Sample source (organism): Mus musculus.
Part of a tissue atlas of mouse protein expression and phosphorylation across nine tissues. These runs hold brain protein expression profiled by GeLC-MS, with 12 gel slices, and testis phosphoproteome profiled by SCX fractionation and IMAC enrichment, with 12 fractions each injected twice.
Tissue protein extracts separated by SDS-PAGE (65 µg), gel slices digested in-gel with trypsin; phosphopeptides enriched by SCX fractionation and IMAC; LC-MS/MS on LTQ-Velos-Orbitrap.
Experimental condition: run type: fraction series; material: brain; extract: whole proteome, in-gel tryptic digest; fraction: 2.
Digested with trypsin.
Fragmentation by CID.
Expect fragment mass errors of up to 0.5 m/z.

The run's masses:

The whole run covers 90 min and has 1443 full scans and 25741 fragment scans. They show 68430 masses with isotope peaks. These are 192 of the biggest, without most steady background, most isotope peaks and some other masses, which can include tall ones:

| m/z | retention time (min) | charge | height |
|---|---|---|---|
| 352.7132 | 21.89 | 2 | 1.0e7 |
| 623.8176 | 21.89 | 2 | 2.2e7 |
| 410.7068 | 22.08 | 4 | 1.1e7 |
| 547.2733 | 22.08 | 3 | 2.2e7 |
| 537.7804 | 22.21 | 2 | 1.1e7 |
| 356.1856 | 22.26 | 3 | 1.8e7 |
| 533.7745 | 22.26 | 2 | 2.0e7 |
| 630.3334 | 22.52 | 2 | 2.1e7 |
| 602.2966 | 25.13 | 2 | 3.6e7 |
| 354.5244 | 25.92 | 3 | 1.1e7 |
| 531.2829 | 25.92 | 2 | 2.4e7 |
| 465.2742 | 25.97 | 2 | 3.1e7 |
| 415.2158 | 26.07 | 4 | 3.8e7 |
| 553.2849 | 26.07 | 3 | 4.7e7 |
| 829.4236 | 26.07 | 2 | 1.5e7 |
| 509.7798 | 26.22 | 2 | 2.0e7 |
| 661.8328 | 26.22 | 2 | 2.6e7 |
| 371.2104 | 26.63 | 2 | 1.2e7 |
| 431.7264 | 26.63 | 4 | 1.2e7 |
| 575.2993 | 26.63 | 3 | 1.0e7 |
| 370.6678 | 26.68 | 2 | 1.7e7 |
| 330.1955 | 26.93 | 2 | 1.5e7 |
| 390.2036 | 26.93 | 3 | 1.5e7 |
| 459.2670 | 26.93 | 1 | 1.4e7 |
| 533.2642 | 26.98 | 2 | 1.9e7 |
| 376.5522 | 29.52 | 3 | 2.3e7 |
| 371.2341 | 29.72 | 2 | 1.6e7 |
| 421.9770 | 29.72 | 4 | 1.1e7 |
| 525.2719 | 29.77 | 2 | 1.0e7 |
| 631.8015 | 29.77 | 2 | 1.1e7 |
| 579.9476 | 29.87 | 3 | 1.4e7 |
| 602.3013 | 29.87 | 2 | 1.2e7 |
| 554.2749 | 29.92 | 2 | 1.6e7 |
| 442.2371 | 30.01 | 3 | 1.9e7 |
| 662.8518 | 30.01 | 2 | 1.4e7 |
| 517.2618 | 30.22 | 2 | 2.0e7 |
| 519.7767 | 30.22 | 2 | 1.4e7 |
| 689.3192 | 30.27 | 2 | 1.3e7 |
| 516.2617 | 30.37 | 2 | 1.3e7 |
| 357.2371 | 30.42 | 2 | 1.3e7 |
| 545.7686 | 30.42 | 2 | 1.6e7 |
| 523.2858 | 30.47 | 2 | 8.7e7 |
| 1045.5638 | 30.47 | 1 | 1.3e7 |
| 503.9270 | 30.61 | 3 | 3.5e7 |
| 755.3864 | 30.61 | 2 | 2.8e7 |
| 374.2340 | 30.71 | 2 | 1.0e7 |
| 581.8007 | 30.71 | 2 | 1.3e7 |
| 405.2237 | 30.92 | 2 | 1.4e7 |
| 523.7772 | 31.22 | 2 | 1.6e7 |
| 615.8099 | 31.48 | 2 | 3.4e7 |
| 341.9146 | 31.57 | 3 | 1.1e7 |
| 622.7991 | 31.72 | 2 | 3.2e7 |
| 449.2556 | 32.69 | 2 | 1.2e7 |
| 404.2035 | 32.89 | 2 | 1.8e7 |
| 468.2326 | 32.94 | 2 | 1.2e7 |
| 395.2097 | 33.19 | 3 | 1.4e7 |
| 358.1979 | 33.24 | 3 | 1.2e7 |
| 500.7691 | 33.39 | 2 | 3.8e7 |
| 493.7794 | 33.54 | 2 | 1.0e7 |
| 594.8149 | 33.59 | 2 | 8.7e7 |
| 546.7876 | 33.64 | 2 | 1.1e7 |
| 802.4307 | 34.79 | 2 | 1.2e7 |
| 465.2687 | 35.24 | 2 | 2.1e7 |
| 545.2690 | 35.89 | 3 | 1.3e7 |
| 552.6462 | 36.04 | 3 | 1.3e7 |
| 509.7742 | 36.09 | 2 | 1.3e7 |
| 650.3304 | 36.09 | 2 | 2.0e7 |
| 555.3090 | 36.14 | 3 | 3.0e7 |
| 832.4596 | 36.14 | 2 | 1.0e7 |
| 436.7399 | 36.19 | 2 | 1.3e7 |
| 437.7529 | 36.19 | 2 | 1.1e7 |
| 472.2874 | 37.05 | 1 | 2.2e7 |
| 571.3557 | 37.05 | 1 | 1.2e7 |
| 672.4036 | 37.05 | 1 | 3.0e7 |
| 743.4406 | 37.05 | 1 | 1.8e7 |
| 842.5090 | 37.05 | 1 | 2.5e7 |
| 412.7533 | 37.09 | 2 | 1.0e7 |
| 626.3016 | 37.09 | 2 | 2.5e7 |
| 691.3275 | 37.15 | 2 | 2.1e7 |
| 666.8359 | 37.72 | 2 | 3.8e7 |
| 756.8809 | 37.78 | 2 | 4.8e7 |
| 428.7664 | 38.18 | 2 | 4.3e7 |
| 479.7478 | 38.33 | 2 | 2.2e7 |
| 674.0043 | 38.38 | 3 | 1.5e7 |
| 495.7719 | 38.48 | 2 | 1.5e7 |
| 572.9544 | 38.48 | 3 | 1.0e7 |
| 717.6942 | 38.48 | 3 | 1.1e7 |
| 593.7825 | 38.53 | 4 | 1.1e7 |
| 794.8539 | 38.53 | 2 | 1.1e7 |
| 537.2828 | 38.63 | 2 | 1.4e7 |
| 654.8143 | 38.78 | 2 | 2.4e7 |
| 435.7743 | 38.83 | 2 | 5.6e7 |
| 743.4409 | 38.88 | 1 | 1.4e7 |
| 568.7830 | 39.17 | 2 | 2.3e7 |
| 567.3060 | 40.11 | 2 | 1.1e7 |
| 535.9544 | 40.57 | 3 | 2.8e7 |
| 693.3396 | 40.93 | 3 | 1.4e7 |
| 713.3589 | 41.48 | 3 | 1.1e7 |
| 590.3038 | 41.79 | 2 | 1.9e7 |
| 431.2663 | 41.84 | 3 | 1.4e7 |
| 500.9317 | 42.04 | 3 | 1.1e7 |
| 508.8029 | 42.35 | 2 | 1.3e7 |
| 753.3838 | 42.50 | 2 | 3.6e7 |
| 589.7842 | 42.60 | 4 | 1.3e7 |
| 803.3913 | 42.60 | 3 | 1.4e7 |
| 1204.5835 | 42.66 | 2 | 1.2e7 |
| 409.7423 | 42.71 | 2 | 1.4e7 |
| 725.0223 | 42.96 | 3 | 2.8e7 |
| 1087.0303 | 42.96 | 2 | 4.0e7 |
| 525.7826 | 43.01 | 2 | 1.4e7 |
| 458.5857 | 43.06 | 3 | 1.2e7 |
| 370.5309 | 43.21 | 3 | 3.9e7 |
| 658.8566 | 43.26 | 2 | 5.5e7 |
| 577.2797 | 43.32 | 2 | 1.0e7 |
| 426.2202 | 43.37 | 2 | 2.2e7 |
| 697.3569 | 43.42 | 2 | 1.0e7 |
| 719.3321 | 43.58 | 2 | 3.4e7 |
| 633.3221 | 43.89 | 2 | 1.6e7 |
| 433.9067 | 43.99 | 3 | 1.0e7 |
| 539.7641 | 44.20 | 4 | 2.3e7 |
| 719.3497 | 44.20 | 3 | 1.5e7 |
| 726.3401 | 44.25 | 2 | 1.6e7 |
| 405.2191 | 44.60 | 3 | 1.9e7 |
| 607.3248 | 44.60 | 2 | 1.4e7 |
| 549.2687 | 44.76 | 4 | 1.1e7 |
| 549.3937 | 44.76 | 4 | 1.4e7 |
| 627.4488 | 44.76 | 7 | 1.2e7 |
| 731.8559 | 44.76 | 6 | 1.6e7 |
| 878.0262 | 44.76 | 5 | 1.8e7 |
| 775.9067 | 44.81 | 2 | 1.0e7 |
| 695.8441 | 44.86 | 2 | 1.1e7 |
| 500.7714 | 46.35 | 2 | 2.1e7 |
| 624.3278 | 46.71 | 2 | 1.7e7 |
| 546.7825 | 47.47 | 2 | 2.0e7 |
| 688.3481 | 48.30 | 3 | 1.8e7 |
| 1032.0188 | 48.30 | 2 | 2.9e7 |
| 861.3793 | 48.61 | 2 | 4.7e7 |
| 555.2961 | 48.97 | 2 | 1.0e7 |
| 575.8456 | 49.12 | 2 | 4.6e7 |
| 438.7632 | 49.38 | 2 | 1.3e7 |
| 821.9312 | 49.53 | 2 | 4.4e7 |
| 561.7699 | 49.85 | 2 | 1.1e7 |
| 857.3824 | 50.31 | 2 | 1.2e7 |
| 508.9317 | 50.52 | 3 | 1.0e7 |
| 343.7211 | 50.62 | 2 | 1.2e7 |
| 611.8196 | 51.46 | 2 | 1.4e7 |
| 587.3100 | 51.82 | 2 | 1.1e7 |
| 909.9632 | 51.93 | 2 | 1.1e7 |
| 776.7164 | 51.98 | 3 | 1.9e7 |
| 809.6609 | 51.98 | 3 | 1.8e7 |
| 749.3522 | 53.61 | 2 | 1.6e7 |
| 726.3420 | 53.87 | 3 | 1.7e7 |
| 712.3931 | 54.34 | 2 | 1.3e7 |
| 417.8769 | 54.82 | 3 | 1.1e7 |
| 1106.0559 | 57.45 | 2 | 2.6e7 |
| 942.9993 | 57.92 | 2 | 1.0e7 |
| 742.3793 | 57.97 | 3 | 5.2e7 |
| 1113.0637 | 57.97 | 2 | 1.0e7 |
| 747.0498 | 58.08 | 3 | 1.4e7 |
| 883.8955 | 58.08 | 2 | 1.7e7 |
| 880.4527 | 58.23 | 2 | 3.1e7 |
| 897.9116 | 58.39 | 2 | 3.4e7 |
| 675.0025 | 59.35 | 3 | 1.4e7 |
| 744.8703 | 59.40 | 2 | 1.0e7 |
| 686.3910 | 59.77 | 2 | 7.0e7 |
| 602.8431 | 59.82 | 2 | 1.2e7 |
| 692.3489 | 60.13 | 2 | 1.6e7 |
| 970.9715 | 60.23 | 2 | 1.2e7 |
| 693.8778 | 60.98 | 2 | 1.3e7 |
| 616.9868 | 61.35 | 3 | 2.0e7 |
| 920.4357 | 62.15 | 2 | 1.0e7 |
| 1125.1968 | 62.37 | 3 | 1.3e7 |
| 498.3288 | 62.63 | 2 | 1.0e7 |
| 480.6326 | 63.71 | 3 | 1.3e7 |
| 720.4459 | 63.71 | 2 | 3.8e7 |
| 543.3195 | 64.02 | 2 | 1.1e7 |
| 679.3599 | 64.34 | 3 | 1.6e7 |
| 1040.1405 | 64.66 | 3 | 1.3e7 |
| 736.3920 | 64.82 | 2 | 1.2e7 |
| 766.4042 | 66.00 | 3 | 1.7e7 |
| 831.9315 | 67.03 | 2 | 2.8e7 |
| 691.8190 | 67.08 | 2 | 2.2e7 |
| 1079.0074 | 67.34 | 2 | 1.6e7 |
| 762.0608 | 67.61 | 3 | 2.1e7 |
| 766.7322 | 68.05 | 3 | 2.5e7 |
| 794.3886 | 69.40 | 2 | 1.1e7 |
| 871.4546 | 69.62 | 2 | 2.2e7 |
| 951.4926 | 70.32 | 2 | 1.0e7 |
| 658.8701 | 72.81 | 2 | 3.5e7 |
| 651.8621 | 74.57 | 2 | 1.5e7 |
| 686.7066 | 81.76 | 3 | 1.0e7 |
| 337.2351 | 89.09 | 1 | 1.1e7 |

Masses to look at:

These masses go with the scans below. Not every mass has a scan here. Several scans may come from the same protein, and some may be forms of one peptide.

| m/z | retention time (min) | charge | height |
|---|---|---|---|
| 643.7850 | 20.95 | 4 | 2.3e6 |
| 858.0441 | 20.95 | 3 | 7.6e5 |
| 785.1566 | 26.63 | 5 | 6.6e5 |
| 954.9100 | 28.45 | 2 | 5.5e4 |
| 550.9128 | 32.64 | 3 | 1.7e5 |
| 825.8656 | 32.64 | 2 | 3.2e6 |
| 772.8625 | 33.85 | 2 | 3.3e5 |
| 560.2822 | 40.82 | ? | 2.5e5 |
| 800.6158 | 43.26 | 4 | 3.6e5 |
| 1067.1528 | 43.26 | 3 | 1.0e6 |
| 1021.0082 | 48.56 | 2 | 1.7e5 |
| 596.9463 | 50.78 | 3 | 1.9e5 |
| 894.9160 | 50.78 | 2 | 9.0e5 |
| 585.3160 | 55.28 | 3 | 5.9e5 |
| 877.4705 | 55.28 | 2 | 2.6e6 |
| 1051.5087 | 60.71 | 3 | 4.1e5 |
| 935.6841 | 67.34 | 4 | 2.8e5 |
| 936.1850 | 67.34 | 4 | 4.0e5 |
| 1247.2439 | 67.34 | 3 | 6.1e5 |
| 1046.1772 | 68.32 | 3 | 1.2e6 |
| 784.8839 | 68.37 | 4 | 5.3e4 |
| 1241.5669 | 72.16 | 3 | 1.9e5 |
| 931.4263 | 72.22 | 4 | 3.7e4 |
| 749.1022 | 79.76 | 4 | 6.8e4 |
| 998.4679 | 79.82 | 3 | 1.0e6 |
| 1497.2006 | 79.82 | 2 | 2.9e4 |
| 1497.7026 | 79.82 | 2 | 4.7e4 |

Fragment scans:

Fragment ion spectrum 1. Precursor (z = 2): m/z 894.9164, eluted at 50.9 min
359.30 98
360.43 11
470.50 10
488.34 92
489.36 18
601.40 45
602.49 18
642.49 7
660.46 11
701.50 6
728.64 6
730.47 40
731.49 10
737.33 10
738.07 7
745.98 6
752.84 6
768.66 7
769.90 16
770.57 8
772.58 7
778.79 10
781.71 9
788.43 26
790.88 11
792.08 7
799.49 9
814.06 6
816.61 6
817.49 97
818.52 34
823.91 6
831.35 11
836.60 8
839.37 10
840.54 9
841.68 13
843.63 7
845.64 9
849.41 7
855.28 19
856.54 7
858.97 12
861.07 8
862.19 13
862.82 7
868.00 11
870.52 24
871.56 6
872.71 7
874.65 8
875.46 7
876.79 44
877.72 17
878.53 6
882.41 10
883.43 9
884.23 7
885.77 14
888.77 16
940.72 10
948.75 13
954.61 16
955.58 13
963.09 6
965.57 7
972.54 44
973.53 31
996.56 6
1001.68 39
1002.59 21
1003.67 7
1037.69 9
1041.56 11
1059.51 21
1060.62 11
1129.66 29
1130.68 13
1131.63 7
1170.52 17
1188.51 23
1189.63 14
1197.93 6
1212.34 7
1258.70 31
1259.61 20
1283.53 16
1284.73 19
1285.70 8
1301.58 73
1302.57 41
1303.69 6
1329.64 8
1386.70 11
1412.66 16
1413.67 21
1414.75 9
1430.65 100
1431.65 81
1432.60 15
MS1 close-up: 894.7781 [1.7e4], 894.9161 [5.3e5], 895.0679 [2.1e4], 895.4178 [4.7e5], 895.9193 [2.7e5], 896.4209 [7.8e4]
Top candidate: AEDSGAEQLASEIEPSR
Match confidence: very strong, 99%
Fragment ions:
  359.30 y3
  360.43 y3 13C
  488.34 y4
  489.36 y4 13C
  601.40 y5
  602.49 y5 13C
  660.46 b7
  730.47 y6
  731.49 y6 13C
  788.43 b8
  799.49 y7-H2O
  817.49 y7
  818.52 y7 13C
  870.52 y8-H2O
  972.54 b10
  973.53 b10 13C
  1001.68 y9
  1002.59 y9 13C
  1041.56 b11-H2O
  1059.51 b11
  1060.62 b11 13C
  1129.66 y10
  1130.68 y10 13C
  1170.52 b12-H2O
  1188.51 b12
  1189.63 b12 13C
  1258.70 y11
  1259.61 y11 13C
  1284.73 b13-NH3
  1285.70 b13-NH3 13C
  1301.58 b13
  1302.57 b13 13C
  1329.64 y12
  1386.70 y13
  1412.66 b14-H2O
  1413.67 b14-NH3
  1414.75 b14-NH3 13C
  1430.65 b14
  1431.65 b14 13C

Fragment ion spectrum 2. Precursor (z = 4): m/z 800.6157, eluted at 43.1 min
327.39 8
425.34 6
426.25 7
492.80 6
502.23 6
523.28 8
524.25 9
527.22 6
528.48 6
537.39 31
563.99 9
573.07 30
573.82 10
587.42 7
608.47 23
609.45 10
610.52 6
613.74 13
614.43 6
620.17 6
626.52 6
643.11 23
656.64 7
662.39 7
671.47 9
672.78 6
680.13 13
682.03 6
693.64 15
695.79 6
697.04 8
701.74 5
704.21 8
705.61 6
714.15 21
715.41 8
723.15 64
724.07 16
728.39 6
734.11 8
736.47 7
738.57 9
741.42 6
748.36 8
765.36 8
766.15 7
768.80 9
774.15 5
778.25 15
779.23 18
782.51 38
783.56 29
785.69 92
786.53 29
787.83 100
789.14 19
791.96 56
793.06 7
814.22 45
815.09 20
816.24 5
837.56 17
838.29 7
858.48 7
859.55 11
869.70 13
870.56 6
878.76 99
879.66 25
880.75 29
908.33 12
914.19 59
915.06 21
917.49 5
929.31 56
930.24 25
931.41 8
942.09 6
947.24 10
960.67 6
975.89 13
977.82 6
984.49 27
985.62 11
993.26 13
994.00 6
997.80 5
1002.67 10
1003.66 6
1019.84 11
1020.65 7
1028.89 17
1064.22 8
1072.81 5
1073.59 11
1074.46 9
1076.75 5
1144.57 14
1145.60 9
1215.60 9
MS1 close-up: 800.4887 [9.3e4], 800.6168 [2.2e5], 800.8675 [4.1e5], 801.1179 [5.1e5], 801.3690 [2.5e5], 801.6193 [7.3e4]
Top candidate: QSQVTEEEAAAAQTEGPSTPSSFPAQEEHR
Match confidence: strong, 90%
Fragment ions:
  426.25 b4-NH3
  527.22 b5-NH3
  785.69 y14++
  787.83 b15++
  814.22 y15++
  878.76 y16++
  929.31 y17++
  993.26 y18++
  1028.89 y19++
  1064.22 y20++
  1073.59 b10
  1074.46 b10 13C
  1144.57 b11
  1145.60 b11 13C
  1215.60 b12

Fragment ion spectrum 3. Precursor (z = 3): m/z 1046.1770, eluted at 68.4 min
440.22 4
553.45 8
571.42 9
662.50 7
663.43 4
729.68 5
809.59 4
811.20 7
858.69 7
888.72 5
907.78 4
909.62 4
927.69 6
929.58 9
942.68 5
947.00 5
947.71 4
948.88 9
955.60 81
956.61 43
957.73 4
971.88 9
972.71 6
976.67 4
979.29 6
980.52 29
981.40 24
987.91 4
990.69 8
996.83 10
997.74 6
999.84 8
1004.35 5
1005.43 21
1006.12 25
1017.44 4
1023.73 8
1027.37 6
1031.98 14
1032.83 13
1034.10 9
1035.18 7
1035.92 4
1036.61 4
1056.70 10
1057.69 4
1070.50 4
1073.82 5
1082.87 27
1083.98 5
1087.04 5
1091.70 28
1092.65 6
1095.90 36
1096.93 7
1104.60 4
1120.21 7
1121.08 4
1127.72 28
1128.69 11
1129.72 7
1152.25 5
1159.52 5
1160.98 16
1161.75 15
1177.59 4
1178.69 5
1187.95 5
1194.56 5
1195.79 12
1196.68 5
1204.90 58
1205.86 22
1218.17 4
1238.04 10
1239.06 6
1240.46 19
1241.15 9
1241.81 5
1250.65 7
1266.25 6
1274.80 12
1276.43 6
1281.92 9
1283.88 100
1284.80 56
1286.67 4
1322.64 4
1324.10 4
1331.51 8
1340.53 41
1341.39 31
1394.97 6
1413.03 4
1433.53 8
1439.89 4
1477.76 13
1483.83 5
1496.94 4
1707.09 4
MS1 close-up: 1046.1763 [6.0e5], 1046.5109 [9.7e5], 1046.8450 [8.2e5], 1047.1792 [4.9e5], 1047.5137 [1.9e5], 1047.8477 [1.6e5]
Top candidate: SPSWISASMTEPLEHAEGVATPPVGEVTEK
Match confidence: very strong, 99%
Fragment ions:
  553.45 b5-H2O
  571.42 b5
  662.50 y6
  663.43 y6 13C
  729.68 b7
  811.20 y16++
  858.69 y8
  927.69 b17++
  929.58 b9-H2O
  955.60 y9
  956.61 y9 13C
  971.88 y19-H2O++
  980.52 y19++
  996.83 b19-H2O++
  1005.43 b19++
  1056.70 y10
  1057.69 y10 13C
  1082.87 b21-H2O++
  1091.70 b21++
  1095.90 y21++
  1127.72 y11
  1128.69 y11 13C
  1160.98 y22++
  1177.59 b11
  1195.79 y23-H2O++
  1204.90 y23++
  1238.04 b24++
  1240.46 y24++
  1274.80 b12
  1283.88 y13 or y25++
  1331.51 b26++ or y26-H2O++
  1340.53 y26++
  1413.03 y14
  1433.53 y27++
  1483.83 y15

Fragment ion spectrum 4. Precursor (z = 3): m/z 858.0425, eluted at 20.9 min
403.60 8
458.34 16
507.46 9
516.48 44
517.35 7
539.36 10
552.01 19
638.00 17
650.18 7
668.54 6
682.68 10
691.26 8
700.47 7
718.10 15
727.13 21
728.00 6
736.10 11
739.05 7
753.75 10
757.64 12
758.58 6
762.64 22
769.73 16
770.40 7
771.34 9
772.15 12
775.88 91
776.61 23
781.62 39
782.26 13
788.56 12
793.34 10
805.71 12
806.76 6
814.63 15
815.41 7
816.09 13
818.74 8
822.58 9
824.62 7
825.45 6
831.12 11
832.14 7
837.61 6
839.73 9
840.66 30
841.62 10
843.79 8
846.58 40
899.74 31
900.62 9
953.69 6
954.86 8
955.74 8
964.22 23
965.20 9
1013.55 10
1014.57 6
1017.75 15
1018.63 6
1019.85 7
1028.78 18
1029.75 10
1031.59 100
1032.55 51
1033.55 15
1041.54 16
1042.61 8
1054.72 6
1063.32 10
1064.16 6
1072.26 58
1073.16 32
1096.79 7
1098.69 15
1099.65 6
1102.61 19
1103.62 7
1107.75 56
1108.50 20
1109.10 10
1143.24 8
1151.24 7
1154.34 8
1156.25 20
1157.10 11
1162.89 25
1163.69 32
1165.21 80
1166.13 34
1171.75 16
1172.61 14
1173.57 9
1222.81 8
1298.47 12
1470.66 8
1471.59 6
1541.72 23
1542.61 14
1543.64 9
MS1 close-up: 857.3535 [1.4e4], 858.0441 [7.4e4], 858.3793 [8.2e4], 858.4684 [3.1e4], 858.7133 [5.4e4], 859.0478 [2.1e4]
Top candidate: TEQASEEHEQETAAPEHEGTHPK
Match confidence: very strong, 99%
Fragment ions:
  516.48 y9++
  539.36 y5
  552.01 y10++
  638.00 y12++
  668.54 y6
  700.47 b12++
  736.10 b13++
  771.34 b14++
  781.62 y21+++
  805.71 y7
  806.76 y7 13C
  824.62 y22+++
  831.12 y15++
  899.74 y16++
  964.22 y17++
  1013.55 y9-H2O or a9
  1017.75 b18++
  1028.78 y18++
  1031.59 y9
  1032.55 y9 13C
  1041.54 b9
  1042.61 b9 13C
  1072.26 y19++
  1096.79 b20++
  1102.61 y10
  1103.62 y10 13C
  1107.75 y20++
  1156.25 b21-H2O++
  1165.21 b21++
  1171.75 y21++
  1298.47 b11
  1470.66 b13
  1471.59 b13 13C
  1541.72 b14
  1542.61 b14 13C

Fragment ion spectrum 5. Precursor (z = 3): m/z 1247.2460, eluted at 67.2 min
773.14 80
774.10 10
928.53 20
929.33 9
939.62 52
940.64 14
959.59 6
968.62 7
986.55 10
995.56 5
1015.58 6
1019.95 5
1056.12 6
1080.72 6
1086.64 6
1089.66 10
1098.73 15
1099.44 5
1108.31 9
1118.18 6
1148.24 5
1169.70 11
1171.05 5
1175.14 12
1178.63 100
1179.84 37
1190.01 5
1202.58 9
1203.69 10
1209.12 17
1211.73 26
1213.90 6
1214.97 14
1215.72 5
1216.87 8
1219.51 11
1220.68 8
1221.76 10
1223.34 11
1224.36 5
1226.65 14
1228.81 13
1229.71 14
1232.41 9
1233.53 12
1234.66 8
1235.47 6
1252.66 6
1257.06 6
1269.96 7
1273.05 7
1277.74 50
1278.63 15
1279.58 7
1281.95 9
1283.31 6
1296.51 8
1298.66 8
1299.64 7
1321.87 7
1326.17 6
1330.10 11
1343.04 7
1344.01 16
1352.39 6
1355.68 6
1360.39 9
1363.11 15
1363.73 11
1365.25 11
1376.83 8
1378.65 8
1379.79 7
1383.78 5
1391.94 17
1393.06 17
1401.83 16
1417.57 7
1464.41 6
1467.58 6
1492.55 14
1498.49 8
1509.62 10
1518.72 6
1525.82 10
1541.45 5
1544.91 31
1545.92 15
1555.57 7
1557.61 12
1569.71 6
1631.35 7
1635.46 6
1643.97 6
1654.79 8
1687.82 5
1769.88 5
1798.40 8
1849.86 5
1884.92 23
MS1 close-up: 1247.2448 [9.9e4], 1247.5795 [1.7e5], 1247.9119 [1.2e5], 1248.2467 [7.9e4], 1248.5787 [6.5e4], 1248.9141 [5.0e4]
Top candidate: QEQAAVEDSGPGEINEDDPDVPAVVPLSEYDAVER
Match confidence: strong, 90%
Fragment ions:
  773.14 y14++
  928.53 y17++
  968.62 y8
  1015.58 b10
  1089.66 b21-H2O++
  1098.73 b21++
  1108.31 y20++
  1169.70 b12
  1178.63 y10
  1221.76 y22++
  1223.34 b24-H2O++
  1232.41 b24++
  1277.74 y11
  1278.63 y11 13C
  1281.95 b25++
  1298.66 b13
  1299.64 b13 13C
  1330.10 b26++
  1363.11 y25++
  1376.83 y12
  1391.94 y26++
  1525.82 b15
  1544.91 y14
  1545.92 y14 13C
  1557.61 y29++
  1643.97 y15
  1654.79 b16
  1769.88 b17
  1884.92 b18

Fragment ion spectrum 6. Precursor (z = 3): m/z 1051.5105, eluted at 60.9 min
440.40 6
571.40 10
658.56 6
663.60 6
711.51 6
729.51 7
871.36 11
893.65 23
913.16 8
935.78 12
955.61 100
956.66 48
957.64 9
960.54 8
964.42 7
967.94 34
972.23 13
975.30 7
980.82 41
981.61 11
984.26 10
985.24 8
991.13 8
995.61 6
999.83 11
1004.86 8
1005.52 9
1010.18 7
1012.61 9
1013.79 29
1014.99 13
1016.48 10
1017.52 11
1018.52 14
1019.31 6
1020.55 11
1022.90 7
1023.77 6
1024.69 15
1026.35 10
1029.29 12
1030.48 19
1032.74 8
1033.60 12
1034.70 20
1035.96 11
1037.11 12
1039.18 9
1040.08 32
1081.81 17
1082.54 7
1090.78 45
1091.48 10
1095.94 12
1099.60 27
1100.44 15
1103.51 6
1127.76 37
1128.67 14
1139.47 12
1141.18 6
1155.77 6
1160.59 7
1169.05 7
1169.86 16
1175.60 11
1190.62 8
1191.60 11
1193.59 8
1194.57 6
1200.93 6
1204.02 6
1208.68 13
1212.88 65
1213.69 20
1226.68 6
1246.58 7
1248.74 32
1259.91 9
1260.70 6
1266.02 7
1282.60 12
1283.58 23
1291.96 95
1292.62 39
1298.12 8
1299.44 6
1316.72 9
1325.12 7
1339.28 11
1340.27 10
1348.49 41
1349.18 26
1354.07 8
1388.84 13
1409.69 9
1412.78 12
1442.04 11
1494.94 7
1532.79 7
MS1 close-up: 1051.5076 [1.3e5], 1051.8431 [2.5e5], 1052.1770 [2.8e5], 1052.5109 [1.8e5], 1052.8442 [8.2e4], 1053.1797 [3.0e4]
Relative to scan 3, the neutral mass is about 16.00 Da heavier. Recurring here: scan 3's b5, b7, y9, y11, y14, y19++ and y21++. Moved by the same mass, divided by the ion's charge: that scan's b11 to 1193.59, b17++ to 935.78, b19++ to 1013.79, b21++ to 1099.60, y22++ to 1169.05.
Top candidate: SPSWISASM[+15.9949]TEPLEHAEGVATPPVGEVTEK
Match confidence: very strong, 99%
Fragment ions:
  440.40 b4-H2O
  571.40 b5
  658.56 b6
  711.51 b7-H2O
  729.51 b7
  871.36 b16++
  935.78 b17++
  955.61 y9
  956.66 y9 13C
  980.82 y19++
  1013.79 b19++
  1040.08 b20-H2O++
  1090.78 b21-H2O++
  1095.94 y21++
  1099.60 b21++
  1127.76 y11
  1128.67 y11 13C
  1169.05 y22++
  1175.60 b11-H2O
  1193.59 b11
  1194.57 b11 13C
  1208.68 y12-H2O
  1212.88 y23++
  1226.68 y12
  1283.58 y13
  1291.96 y25++
  1339.28 b26++ or y26-H2O++
  1348.49 y26++
  1388.84 b27++
  1412.78 y14
  1532.79 b14

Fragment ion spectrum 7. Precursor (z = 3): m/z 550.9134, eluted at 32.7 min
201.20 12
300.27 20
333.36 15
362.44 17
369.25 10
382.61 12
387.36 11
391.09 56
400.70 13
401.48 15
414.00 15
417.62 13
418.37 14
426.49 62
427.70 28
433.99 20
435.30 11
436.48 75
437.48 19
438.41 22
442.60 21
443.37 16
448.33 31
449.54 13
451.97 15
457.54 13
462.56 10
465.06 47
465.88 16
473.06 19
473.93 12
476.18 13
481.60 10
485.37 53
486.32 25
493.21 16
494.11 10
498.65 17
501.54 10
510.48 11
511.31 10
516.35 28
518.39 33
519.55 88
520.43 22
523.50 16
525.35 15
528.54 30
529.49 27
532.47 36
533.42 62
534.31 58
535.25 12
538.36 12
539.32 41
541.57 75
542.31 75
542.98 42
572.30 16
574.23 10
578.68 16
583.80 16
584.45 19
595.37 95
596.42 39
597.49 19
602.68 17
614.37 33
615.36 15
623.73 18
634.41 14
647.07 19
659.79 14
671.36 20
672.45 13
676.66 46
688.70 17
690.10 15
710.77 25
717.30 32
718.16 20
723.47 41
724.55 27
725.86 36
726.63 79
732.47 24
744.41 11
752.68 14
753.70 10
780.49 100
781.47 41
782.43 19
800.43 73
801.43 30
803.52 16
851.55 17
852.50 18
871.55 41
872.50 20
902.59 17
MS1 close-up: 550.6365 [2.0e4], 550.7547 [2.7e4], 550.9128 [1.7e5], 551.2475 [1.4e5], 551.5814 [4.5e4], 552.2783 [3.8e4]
Top candidate: AEVGQEGEAGQFDGEK
Match confidence: very strong, 99%
Fragment ions:
  201.20 b2
  300.27 b3
  333.36 y3
  426.49 y8++
  436.48 b9++
  448.33 y4
  465.06 b10++
  485.37 b5
  519.55 y10++
  595.37 y5
  596.42 y5 13C
  614.37 b6
  615.36 b6 13C
  671.36 b7
  676.66 y13++
  723.47 y6
  725.86 y14++
  780.49 y7
  781.47 y7 13C
  800.43 b8
  801.43 b8 13C
  851.55 y8
  871.55 b9
  872.50 b9 13C

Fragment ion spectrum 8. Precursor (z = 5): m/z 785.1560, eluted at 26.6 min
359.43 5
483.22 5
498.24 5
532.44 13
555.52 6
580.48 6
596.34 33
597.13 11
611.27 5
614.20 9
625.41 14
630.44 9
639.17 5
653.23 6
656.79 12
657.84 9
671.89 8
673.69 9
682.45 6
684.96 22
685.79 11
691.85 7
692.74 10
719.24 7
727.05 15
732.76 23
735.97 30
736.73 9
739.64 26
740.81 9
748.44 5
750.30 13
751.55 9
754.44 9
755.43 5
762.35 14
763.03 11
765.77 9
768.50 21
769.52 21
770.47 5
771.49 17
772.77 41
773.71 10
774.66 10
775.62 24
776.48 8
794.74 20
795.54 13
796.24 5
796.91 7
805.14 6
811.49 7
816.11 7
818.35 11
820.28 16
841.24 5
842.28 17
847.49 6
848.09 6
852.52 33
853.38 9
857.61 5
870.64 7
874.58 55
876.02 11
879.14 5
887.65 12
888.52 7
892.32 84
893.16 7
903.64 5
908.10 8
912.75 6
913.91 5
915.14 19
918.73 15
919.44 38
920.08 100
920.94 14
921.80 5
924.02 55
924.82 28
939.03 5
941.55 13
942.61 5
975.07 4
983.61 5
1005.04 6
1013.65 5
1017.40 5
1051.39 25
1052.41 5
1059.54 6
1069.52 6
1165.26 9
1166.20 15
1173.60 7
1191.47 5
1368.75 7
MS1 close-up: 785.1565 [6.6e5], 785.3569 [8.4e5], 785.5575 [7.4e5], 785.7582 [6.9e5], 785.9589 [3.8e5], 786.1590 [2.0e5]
Relative to scan 4, this peptide measures about 1349.64 Da heavier. Recurring here: that scan's b13++, b14++ and b18++.
Top candidate: TEQASEEHEQETAAPEHEGTHPKPVLTADM[+15.9949]PHSER
Match confidence: very strong, 99%
Fragment ions:
  625.41 y5
  684.96 y12++
  735.97 b13++
  762.35 y20+++ or b14-H2O++
  771.49 b14++
  818.35 y22+++
  852.52 b23+++
  918.73 y25+++
  1017.40 b18++
  1059.54 y9
  1165.26 b21++ or y31+++
  1368.75 y12

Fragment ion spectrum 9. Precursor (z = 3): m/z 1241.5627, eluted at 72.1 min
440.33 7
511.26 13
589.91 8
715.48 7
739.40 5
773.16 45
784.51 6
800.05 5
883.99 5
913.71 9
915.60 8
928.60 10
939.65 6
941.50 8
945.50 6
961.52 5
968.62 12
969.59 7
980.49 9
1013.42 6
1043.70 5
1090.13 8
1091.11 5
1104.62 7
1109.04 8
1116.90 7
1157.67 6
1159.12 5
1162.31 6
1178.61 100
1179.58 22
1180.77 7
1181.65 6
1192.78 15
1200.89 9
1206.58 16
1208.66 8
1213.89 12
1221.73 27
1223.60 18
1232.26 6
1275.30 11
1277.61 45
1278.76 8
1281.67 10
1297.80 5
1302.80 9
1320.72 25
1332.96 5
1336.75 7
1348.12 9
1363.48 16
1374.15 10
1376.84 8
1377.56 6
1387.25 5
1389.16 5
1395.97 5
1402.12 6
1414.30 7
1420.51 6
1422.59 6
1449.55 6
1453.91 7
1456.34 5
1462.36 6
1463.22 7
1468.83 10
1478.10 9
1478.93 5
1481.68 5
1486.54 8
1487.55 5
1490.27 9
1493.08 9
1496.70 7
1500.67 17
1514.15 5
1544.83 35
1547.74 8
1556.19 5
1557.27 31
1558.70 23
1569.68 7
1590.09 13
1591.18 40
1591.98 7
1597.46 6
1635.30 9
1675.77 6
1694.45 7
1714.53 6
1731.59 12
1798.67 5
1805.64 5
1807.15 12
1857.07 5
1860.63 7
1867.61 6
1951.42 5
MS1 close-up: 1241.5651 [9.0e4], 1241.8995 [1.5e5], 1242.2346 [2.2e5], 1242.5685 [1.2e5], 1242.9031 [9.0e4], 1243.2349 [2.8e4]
Relative to scan 5, this peptide measures about 17.05 Da lighter. Shared peaks include scan 5's y11, y12, y14, y14++, y17++, y22++, y25++ and y29++. Moved by the same mass, divided by the ion's charge: scan 5's b13 to 1281.67, b21++ to 1090.13, b24++ to 1223.60.
Top candidate: [-17.0265]-QEQAAVEDSGPGEINEDDPDVPAVVPLSEYDAVER
Match confidence: strong, 90%
Fragment ions:
  440.33 b4
  511.26 b5
  589.91 y10++
  739.40 b7
  773.16 y14++
  928.60 y17++
  941.50 b9
  968.62 y8
  969.59 y8 13C
  980.49 b10-H2O
  1043.70 y19++
  1090.13 b21++
  1178.61 y10
  1179.58 y10 13C
  1221.73 y22++
  1223.60 b24++
  1277.61 y11
  1278.76 y11 13C
  1281.67 b13
  1363.48 y25++
  1376.84 y12
  1486.54 b29++
  1493.08 y28++
  1544.83 y14
  1557.27 y29++
  1558.70 b30-H2O++

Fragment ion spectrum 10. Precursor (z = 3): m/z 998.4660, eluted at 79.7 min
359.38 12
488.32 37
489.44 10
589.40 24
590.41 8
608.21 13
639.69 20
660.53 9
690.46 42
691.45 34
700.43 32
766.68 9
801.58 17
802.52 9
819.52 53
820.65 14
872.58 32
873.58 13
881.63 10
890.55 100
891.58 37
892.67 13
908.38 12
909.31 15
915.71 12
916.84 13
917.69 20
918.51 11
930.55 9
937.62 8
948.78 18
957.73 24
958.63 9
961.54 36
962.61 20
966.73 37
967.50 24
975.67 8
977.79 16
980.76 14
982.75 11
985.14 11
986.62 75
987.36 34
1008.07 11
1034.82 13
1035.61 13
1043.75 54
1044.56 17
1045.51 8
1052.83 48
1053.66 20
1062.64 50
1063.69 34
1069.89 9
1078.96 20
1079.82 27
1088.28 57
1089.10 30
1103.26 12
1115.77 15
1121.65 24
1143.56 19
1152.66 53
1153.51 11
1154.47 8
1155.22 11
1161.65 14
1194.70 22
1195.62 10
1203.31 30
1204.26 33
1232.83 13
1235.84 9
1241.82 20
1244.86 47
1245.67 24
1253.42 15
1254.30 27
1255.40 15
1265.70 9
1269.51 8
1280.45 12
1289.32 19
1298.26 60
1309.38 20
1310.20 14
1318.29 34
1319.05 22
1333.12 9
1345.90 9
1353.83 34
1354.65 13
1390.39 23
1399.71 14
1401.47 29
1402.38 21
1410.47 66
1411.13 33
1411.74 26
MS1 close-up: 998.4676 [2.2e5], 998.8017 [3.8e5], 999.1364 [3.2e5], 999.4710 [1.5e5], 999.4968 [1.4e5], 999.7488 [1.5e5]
Top candidate: DAHDDIVTSEVDFTSEAVTAAETTEALR
Match confidence: very strong, 99%
Fragment ions:
  359.38 y3
  488.32 y4
  489.44 y4 13C
  589.40 y5
  590.41 y5 13C
  690.46 y6
  819.52 y7
  820.65 y7 13C
  881.63 b16++
  890.55 y8
  891.58 y8 13C
  961.54 y9
  962.61 y9 13C
  966.73 b18++
  1052.83 b20++
  1062.64 y10
  1063.69 y10 13C
  1088.28 b21++
  1152.66 b22++
  1161.65 y11
  1203.31 b23++
  1232.83 y12
  1318.29 b25++
  1353.83 b26++
  1410.47 b27++

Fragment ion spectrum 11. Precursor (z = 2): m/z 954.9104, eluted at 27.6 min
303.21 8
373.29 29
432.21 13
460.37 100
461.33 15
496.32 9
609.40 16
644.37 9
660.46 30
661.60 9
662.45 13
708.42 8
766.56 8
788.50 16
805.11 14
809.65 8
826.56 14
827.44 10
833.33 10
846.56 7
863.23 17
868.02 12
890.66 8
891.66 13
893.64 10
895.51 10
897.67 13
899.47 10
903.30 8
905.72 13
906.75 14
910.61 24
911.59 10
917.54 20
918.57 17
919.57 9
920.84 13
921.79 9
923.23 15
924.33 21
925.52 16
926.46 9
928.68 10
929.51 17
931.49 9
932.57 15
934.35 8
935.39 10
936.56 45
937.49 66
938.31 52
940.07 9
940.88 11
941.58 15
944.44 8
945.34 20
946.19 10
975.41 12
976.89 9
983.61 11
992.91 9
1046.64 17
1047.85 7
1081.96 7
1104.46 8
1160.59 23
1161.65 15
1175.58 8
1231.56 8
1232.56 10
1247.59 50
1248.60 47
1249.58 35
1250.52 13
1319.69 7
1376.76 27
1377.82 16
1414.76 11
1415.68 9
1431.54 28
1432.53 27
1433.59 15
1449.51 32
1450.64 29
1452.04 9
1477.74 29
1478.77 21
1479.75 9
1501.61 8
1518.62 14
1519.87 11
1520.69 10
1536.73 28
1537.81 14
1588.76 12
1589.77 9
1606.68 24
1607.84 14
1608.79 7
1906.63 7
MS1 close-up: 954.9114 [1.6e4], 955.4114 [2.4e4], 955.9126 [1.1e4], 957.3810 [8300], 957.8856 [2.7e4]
Top candidate: C[+71.0371]QETESNEEQSISPEK
Match confidence: moderate, 75%
Fragment ions:
  303.21 b2
  373.29 y3
  432.21 b3
  460.37 y4
  461.33 y4 13C
  644.37 b5-H2O
  660.46 y6
  661.60 y6 13C
  662.45 b5
  788.50 y7
  846.56 b7-NH3
  868.02 y15++
  917.54 y8
  975.41 b8-NH3
  1046.64 y9
  1104.46 b9-NH3
  1160.59 y10
  1161.65 y10 13C
  1231.56 b10-H2O
  1232.56 b10-NH3
  1247.59 y11
  1248.60 y11 13C
  1319.69 b11-NH3
  1376.76 y12
  1377.82 y12 13C
  1449.51 b12
  1450.64 b12 13C
  1477.74 y13
  1478.77 y13 13C
  1518.62 b13-H2O
  1536.73 b13
  1537.81 b13 13C
  1588.76 y14-H2O
  1606.68 y14
  1607.84 y14 13C

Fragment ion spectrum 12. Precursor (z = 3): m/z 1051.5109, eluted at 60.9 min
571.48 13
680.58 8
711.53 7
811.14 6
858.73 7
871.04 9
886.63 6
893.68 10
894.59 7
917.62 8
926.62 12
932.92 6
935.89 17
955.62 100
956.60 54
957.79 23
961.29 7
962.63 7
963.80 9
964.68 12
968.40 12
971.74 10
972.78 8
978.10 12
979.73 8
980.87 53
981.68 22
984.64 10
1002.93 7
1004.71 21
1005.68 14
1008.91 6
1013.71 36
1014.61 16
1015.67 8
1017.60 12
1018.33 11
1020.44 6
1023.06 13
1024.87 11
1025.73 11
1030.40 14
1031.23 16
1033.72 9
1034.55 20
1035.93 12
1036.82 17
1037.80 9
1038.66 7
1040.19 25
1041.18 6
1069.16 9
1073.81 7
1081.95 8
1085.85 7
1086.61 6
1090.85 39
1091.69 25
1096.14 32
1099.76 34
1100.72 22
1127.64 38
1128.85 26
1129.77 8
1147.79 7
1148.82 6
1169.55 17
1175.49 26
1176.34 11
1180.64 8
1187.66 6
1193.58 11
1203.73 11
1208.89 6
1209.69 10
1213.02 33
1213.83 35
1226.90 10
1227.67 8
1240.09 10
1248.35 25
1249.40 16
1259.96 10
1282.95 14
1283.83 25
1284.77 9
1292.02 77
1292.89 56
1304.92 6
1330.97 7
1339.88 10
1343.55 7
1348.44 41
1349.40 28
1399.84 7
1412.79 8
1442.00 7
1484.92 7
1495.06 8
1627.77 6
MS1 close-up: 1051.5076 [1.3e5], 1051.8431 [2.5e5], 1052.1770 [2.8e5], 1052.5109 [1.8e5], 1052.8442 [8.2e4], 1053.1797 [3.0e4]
The same precursor as scan 6 and at about the same time. Shared peaks include scan 6's y12, y13, y14, y19++, y22++, y23++, y25++ and y26++.
Top candidate: SPSWISASM[+15.9949]TEPLEHAEGVATPPVGEVTEK
Match confidence: very strong, 99%
Fragment ions:
  571.48 b5
  711.53 b7-H2O
  811.14 y16++
  858.73 y8
  871.04 b16++
  926.62 b17-H2O++
  935.89 b17++
  955.62 y9
  956.60 y9 13C
  980.87 y19++
  1004.71 b19-H2O++
  1013.71 b19++
  1040.19 b20-H2O++
  1090.85 b21-H2O++
  1099.76 b21++
  1127.64 y11
  1169.55 y22++
  1187.66 b23-H2O++
  1193.58 b11
  1209.69 y12-NH3
  1213.02 y23++
  1226.90 y12
  1248.35 y24++
  1283.83 y13
  1284.77 y13 13C
  1292.02 y25++
  1348.44 y26++
  1412.79 y14
  1484.92 y28++

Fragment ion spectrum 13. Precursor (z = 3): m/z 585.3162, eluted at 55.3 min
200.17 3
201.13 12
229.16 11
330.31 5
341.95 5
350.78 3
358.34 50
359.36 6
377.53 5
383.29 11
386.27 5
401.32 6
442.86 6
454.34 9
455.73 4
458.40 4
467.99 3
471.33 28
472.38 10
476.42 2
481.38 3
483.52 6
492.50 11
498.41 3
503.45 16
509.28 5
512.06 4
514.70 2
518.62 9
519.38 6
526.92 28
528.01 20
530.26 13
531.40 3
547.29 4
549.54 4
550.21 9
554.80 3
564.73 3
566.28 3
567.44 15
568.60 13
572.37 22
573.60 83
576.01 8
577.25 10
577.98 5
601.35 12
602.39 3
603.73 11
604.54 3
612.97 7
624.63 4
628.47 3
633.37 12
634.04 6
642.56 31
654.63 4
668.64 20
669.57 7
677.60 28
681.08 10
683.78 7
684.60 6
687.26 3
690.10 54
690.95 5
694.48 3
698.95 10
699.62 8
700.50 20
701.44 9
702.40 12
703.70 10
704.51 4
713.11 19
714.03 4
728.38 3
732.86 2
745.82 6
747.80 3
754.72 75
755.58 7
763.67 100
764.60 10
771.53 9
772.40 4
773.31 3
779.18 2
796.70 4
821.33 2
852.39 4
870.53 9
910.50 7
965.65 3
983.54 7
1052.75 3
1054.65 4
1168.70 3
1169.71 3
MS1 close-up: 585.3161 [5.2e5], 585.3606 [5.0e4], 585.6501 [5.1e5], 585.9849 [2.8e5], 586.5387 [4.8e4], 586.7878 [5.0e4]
Top candidate: DITAEATPALAQTLPGGK
Match confidence: very strong, 99%
Fragment ions:
  201.13 a2
  229.16 b2
  330.31 b3
  358.34 y4
  359.36 y4 13C
  383.29 b4-H2O
  401.32 b4
  442.86 y9++
  454.34 y5-NH3
  471.33 y5
  472.38 y5 13C
  492.50 b10++
  526.92 y11++
  530.26 b5
  531.40 b5 13C
  572.37 y6
  577.25 y12++
  601.35 b6
  602.39 b6 13C
  612.97 y13++
  633.37 b13-H2O++
  642.56 b13++
  668.64 y14-H2O++
  677.60 y14++
  690.10 b14-H2O++
  698.95 b14++
  700.50 y7
  701.44 y7 13C
  702.40 b7
  713.11 y15++
  763.67 y16++
  771.53 y8
  772.40 y8 13C
  870.53 b9
  983.54 b10
  1052.75 y11
  1054.65 b11

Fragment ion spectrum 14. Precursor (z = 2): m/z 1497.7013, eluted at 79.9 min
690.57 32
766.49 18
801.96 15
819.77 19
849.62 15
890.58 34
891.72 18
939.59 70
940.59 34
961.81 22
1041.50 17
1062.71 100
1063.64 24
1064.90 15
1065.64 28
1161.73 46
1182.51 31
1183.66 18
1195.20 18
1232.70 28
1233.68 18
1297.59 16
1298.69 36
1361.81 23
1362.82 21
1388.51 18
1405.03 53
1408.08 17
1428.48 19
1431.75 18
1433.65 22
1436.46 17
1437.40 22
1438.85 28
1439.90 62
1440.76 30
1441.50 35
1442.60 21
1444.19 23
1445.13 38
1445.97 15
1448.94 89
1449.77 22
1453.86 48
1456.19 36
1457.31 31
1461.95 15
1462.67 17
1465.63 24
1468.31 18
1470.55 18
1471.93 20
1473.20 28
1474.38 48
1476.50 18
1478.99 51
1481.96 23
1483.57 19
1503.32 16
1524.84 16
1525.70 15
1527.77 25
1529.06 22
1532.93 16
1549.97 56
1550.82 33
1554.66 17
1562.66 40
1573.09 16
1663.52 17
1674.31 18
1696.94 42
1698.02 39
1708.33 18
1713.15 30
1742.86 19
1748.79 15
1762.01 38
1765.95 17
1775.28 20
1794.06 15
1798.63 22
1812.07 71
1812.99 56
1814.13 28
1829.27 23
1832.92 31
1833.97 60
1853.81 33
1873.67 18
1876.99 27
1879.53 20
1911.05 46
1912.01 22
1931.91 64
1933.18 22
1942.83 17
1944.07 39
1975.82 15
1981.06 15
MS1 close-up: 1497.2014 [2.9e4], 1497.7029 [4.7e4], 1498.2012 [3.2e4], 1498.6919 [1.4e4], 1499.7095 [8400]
Top candidate: DAHDDIVTSEVDFTSEAVTAAETTEALR with an M+1 precursor
Match confidence: very strong, 99%
Fragment ions:
  690.57 y6
  766.49 b7
  819.77 y7
  849.62 b8-H2O
  890.58 y8
  891.72 y8 13C
  961.81 y9
  1062.71 y10
  1063.64 y10 13C
  1065.64 b10-H2O
  1161.73 y11
  1182.51 b11
  1183.66 b11 13C
  1232.70 y12
  1233.68 y12 13C
  1297.59 b12
  1361.81 y13
  1362.82 y13 13C
  1439.90 y27++
  1448.94 y14
  1449.77 y14 13C
  1527.77 b14-H2O
  1532.93 y15-NH3
  1549.97 y15
  1550.82 y15 13C
  1696.94 y16
  1698.02 y16 13C
  1762.01 b16
  1812.07 y17
  1812.99 y17 13C
  1832.92 b17
  1911.05 y18
  1912.01 y18 13C
  1931.91 b18

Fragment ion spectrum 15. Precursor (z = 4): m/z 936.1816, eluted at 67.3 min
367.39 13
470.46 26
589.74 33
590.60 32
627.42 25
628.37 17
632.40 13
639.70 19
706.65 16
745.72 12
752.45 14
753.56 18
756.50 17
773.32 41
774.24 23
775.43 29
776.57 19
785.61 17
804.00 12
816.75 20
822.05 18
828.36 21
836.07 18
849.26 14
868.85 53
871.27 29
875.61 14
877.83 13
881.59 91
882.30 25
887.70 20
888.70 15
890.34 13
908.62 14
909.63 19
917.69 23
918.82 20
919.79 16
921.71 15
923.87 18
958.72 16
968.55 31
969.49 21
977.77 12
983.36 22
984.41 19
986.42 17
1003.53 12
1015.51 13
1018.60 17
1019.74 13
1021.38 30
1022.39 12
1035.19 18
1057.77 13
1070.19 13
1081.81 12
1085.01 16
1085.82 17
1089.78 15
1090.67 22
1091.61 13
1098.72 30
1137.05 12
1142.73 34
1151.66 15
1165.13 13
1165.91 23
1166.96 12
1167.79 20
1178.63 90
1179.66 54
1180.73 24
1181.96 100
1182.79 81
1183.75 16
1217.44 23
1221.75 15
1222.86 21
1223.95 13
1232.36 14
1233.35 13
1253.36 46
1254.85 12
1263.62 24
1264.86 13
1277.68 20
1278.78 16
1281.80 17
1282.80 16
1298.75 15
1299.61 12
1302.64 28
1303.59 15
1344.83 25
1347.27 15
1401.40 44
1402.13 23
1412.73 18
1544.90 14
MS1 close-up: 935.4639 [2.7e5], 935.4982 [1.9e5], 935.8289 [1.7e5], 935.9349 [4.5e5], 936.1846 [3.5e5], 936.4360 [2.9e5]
Top candidate: Q[+0.9840]EQAAVEDSGPGEINEDDPDVPAVVPLSEYDAVER with an M+1 precursor
Match confidence: weak, 60%
Alternatives: QEQ[+0.9840]AAVEDSGPGEINEDDPDVPAVVPLSEYDAVER with an M+1 precursor (very weak, 15%); QEQAAVEDSGPGEIN[+0.9840]EDDPDVPAVVPLSEYDAVER with an M+1 precursor (very weak, 10%); QEQAAVEDSGPGEINEDDPDVPAVVPLSEYDAVER with an M+2 precursor (very weak, 5%)
A deamidated peptide is hard to tell from a heavier isotope of the unmodified one.
Fragment ions under the best match:
  589.74 y5 or y10++
  752.45 y6
  773.32 y14++
  881.59 y7
  968.55 y8
  969.49 y8 13C
  986.42 y18++
  1081.81 y9
  1165.13 y21++
  1178.63 y10
  1179.66 y10 13C
  1221.75 y22++
  1277.68 y11
  1278.78 y11 13C
  1412.73 b14
  1544.90 y14

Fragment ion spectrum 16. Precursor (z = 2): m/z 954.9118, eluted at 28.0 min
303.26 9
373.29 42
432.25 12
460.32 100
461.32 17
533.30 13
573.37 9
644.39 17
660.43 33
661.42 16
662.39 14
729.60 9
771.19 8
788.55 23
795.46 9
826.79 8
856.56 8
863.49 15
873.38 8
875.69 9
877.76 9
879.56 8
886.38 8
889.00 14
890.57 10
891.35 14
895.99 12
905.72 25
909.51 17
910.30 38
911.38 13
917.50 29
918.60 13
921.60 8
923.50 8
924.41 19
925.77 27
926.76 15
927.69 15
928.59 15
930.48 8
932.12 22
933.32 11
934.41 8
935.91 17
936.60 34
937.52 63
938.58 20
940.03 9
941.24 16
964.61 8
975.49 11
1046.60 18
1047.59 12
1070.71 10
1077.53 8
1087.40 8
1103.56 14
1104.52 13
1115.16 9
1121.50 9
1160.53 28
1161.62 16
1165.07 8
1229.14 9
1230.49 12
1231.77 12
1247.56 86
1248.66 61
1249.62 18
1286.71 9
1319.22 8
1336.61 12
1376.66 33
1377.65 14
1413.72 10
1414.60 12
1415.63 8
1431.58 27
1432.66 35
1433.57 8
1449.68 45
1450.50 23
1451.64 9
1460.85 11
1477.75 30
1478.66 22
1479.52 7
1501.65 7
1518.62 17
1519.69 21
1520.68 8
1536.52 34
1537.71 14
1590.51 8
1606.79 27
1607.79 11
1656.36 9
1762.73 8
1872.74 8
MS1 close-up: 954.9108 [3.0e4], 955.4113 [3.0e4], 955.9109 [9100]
Top candidate: C[+71.0371]QETESNEEQSISPEK
Match confidence: moderate, 75%
Fragment ions:
  303.26 b2
  373.29 y3
  432.25 b3
  460.32 y4
  461.32 y4 13C
  533.30 b4
  573.37 y5
  644.39 b5-H2O
  660.43 y6
  661.42 y6 13C
  788.55 y7
  863.49 b7
  917.50 y8
  918.60 y8 13C
  975.49 b8-NH3
  1046.60 y9
  1047.59 y9 13C
  1103.56 b9-H2O
  1121.50 b9
  1160.53 y10
  1161.62 y10 13C
  1247.56 y11
  1248.66 y11 13C
  1336.61 b11
  1376.66 y12
  1377.65 y12 13C
  1431.58 b12-H2O
  1432.66 b12-NH3
  1433.57 b12-NH3 13C
  1449.68 b12
  1450.50 b12 13C
  1477.75 y13
  1478.66 y13 13C
  1518.62 b13-H2O
  1519.69 b13-NH3
  1520.68 b13-NH3 13C
  1536.52 b13
  1537.71 b13 13C
  1606.79 y14
  1607.79 y14 13C
  1762.73 b15

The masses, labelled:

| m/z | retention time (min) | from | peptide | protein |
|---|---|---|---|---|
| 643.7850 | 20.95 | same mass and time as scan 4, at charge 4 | TEQASEEHEQETAAPEHEGTHPK | Akap12 |
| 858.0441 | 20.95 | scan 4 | TEQASEEHEQETAAPEHEGTHPK | Akap12 |
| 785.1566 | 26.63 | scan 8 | TEQASEEHEQETAAPEHEGTHPKPVLTADM[+15.9949]PHSER | Akap12 |
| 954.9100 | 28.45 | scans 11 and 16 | C[+71.0371]QETESNEEQSISPEK (uncertain) | Akap12, if the peptide is right |
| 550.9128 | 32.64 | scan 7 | AEVGQEGEAGQFDGEK | Akap12 |
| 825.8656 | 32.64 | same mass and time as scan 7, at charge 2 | AEVGQEGEAGQFDGEK | Akap12 |
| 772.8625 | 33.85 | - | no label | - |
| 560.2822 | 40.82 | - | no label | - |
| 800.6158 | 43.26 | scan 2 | QSQVTEEEAAAAQTEGPSTPSSFPAQEEHR | Akap12 |
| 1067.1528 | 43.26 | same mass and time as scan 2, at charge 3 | QSQVTEEEAAAAQTEGPSTPSSFPAQEEHR | Akap12 |
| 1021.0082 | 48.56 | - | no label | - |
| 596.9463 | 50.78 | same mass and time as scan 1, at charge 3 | AEDSGAEQLASEIEPSR | Akap12 |
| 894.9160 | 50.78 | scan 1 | AEDSGAEQLASEIEPSR | Akap12 |
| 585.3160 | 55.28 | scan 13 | DITAEATPALAQTLPGGK | Akap12 |
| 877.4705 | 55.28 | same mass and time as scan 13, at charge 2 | DITAEATPALAQTLPGGK | Akap12 |
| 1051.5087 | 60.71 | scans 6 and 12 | SPSWISASM[+15.9949]TEPLEHAEGVATPPVGEVTEK | Akap12 |
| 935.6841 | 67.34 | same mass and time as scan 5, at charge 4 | QEQAAVEDSGPGEINEDDPDVPAVVPLSEYDAVER | Akap12 |
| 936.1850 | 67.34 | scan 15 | Q[+0.9840]EQAAVEDSGPGEINEDDPDVPAVVPLSEYDAVER with an M+1 precursor (uncertain) | Akap12 |
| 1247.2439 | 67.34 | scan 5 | QEQAAVEDSGPGEINEDDPDVPAVVPLSEYDAVER | Akap12 |
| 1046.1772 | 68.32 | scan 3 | SPSWISASMTEPLEHAEGVATPPVGEVTEK | Akap12 |
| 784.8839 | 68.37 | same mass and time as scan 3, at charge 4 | SPSWISASMTEPLEHAEGVATPPVGEVTEK | Akap12 |
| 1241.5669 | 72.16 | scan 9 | [-17.0265]-QEQAAVEDSGPGEINEDDPDVPAVVPLSEYDAVER | Akap12 |
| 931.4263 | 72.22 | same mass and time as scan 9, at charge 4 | [-17.0265]-QEQAAVEDSGPGEINEDDPDVPAVVPLSEYDAVER | Akap12 |
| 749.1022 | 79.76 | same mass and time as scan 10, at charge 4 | DAHDDIVTSEVDFTSEAVTAAETTEALR | Akap12 |
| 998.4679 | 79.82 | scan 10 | DAHDDIVTSEVDFTSEAVTAAETTEALR | Akap12 |
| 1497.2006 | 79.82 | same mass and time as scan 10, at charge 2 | DAHDDIVTSEVDFTSEAVTAAETTEALR | Akap12 |
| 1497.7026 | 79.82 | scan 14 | DAHDDIVTSEVDFTSEAVTAAETTEALR with an M+1 precursor | Akap12 |

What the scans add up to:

- Scans 1, 2, 3, 4, 5, 6, 7, 8, 9, 10, 12, 13, 14 and 15: 9 peptides of A-kinase anchor protein 12 (Akap12, Q9WTQ5). These scans cover residues 764-780, 803-837, 890-965, 1173-1202, 1227-1242 and 1311-1345 of its 1684 residues. Scans 11 and 16 may belong here too.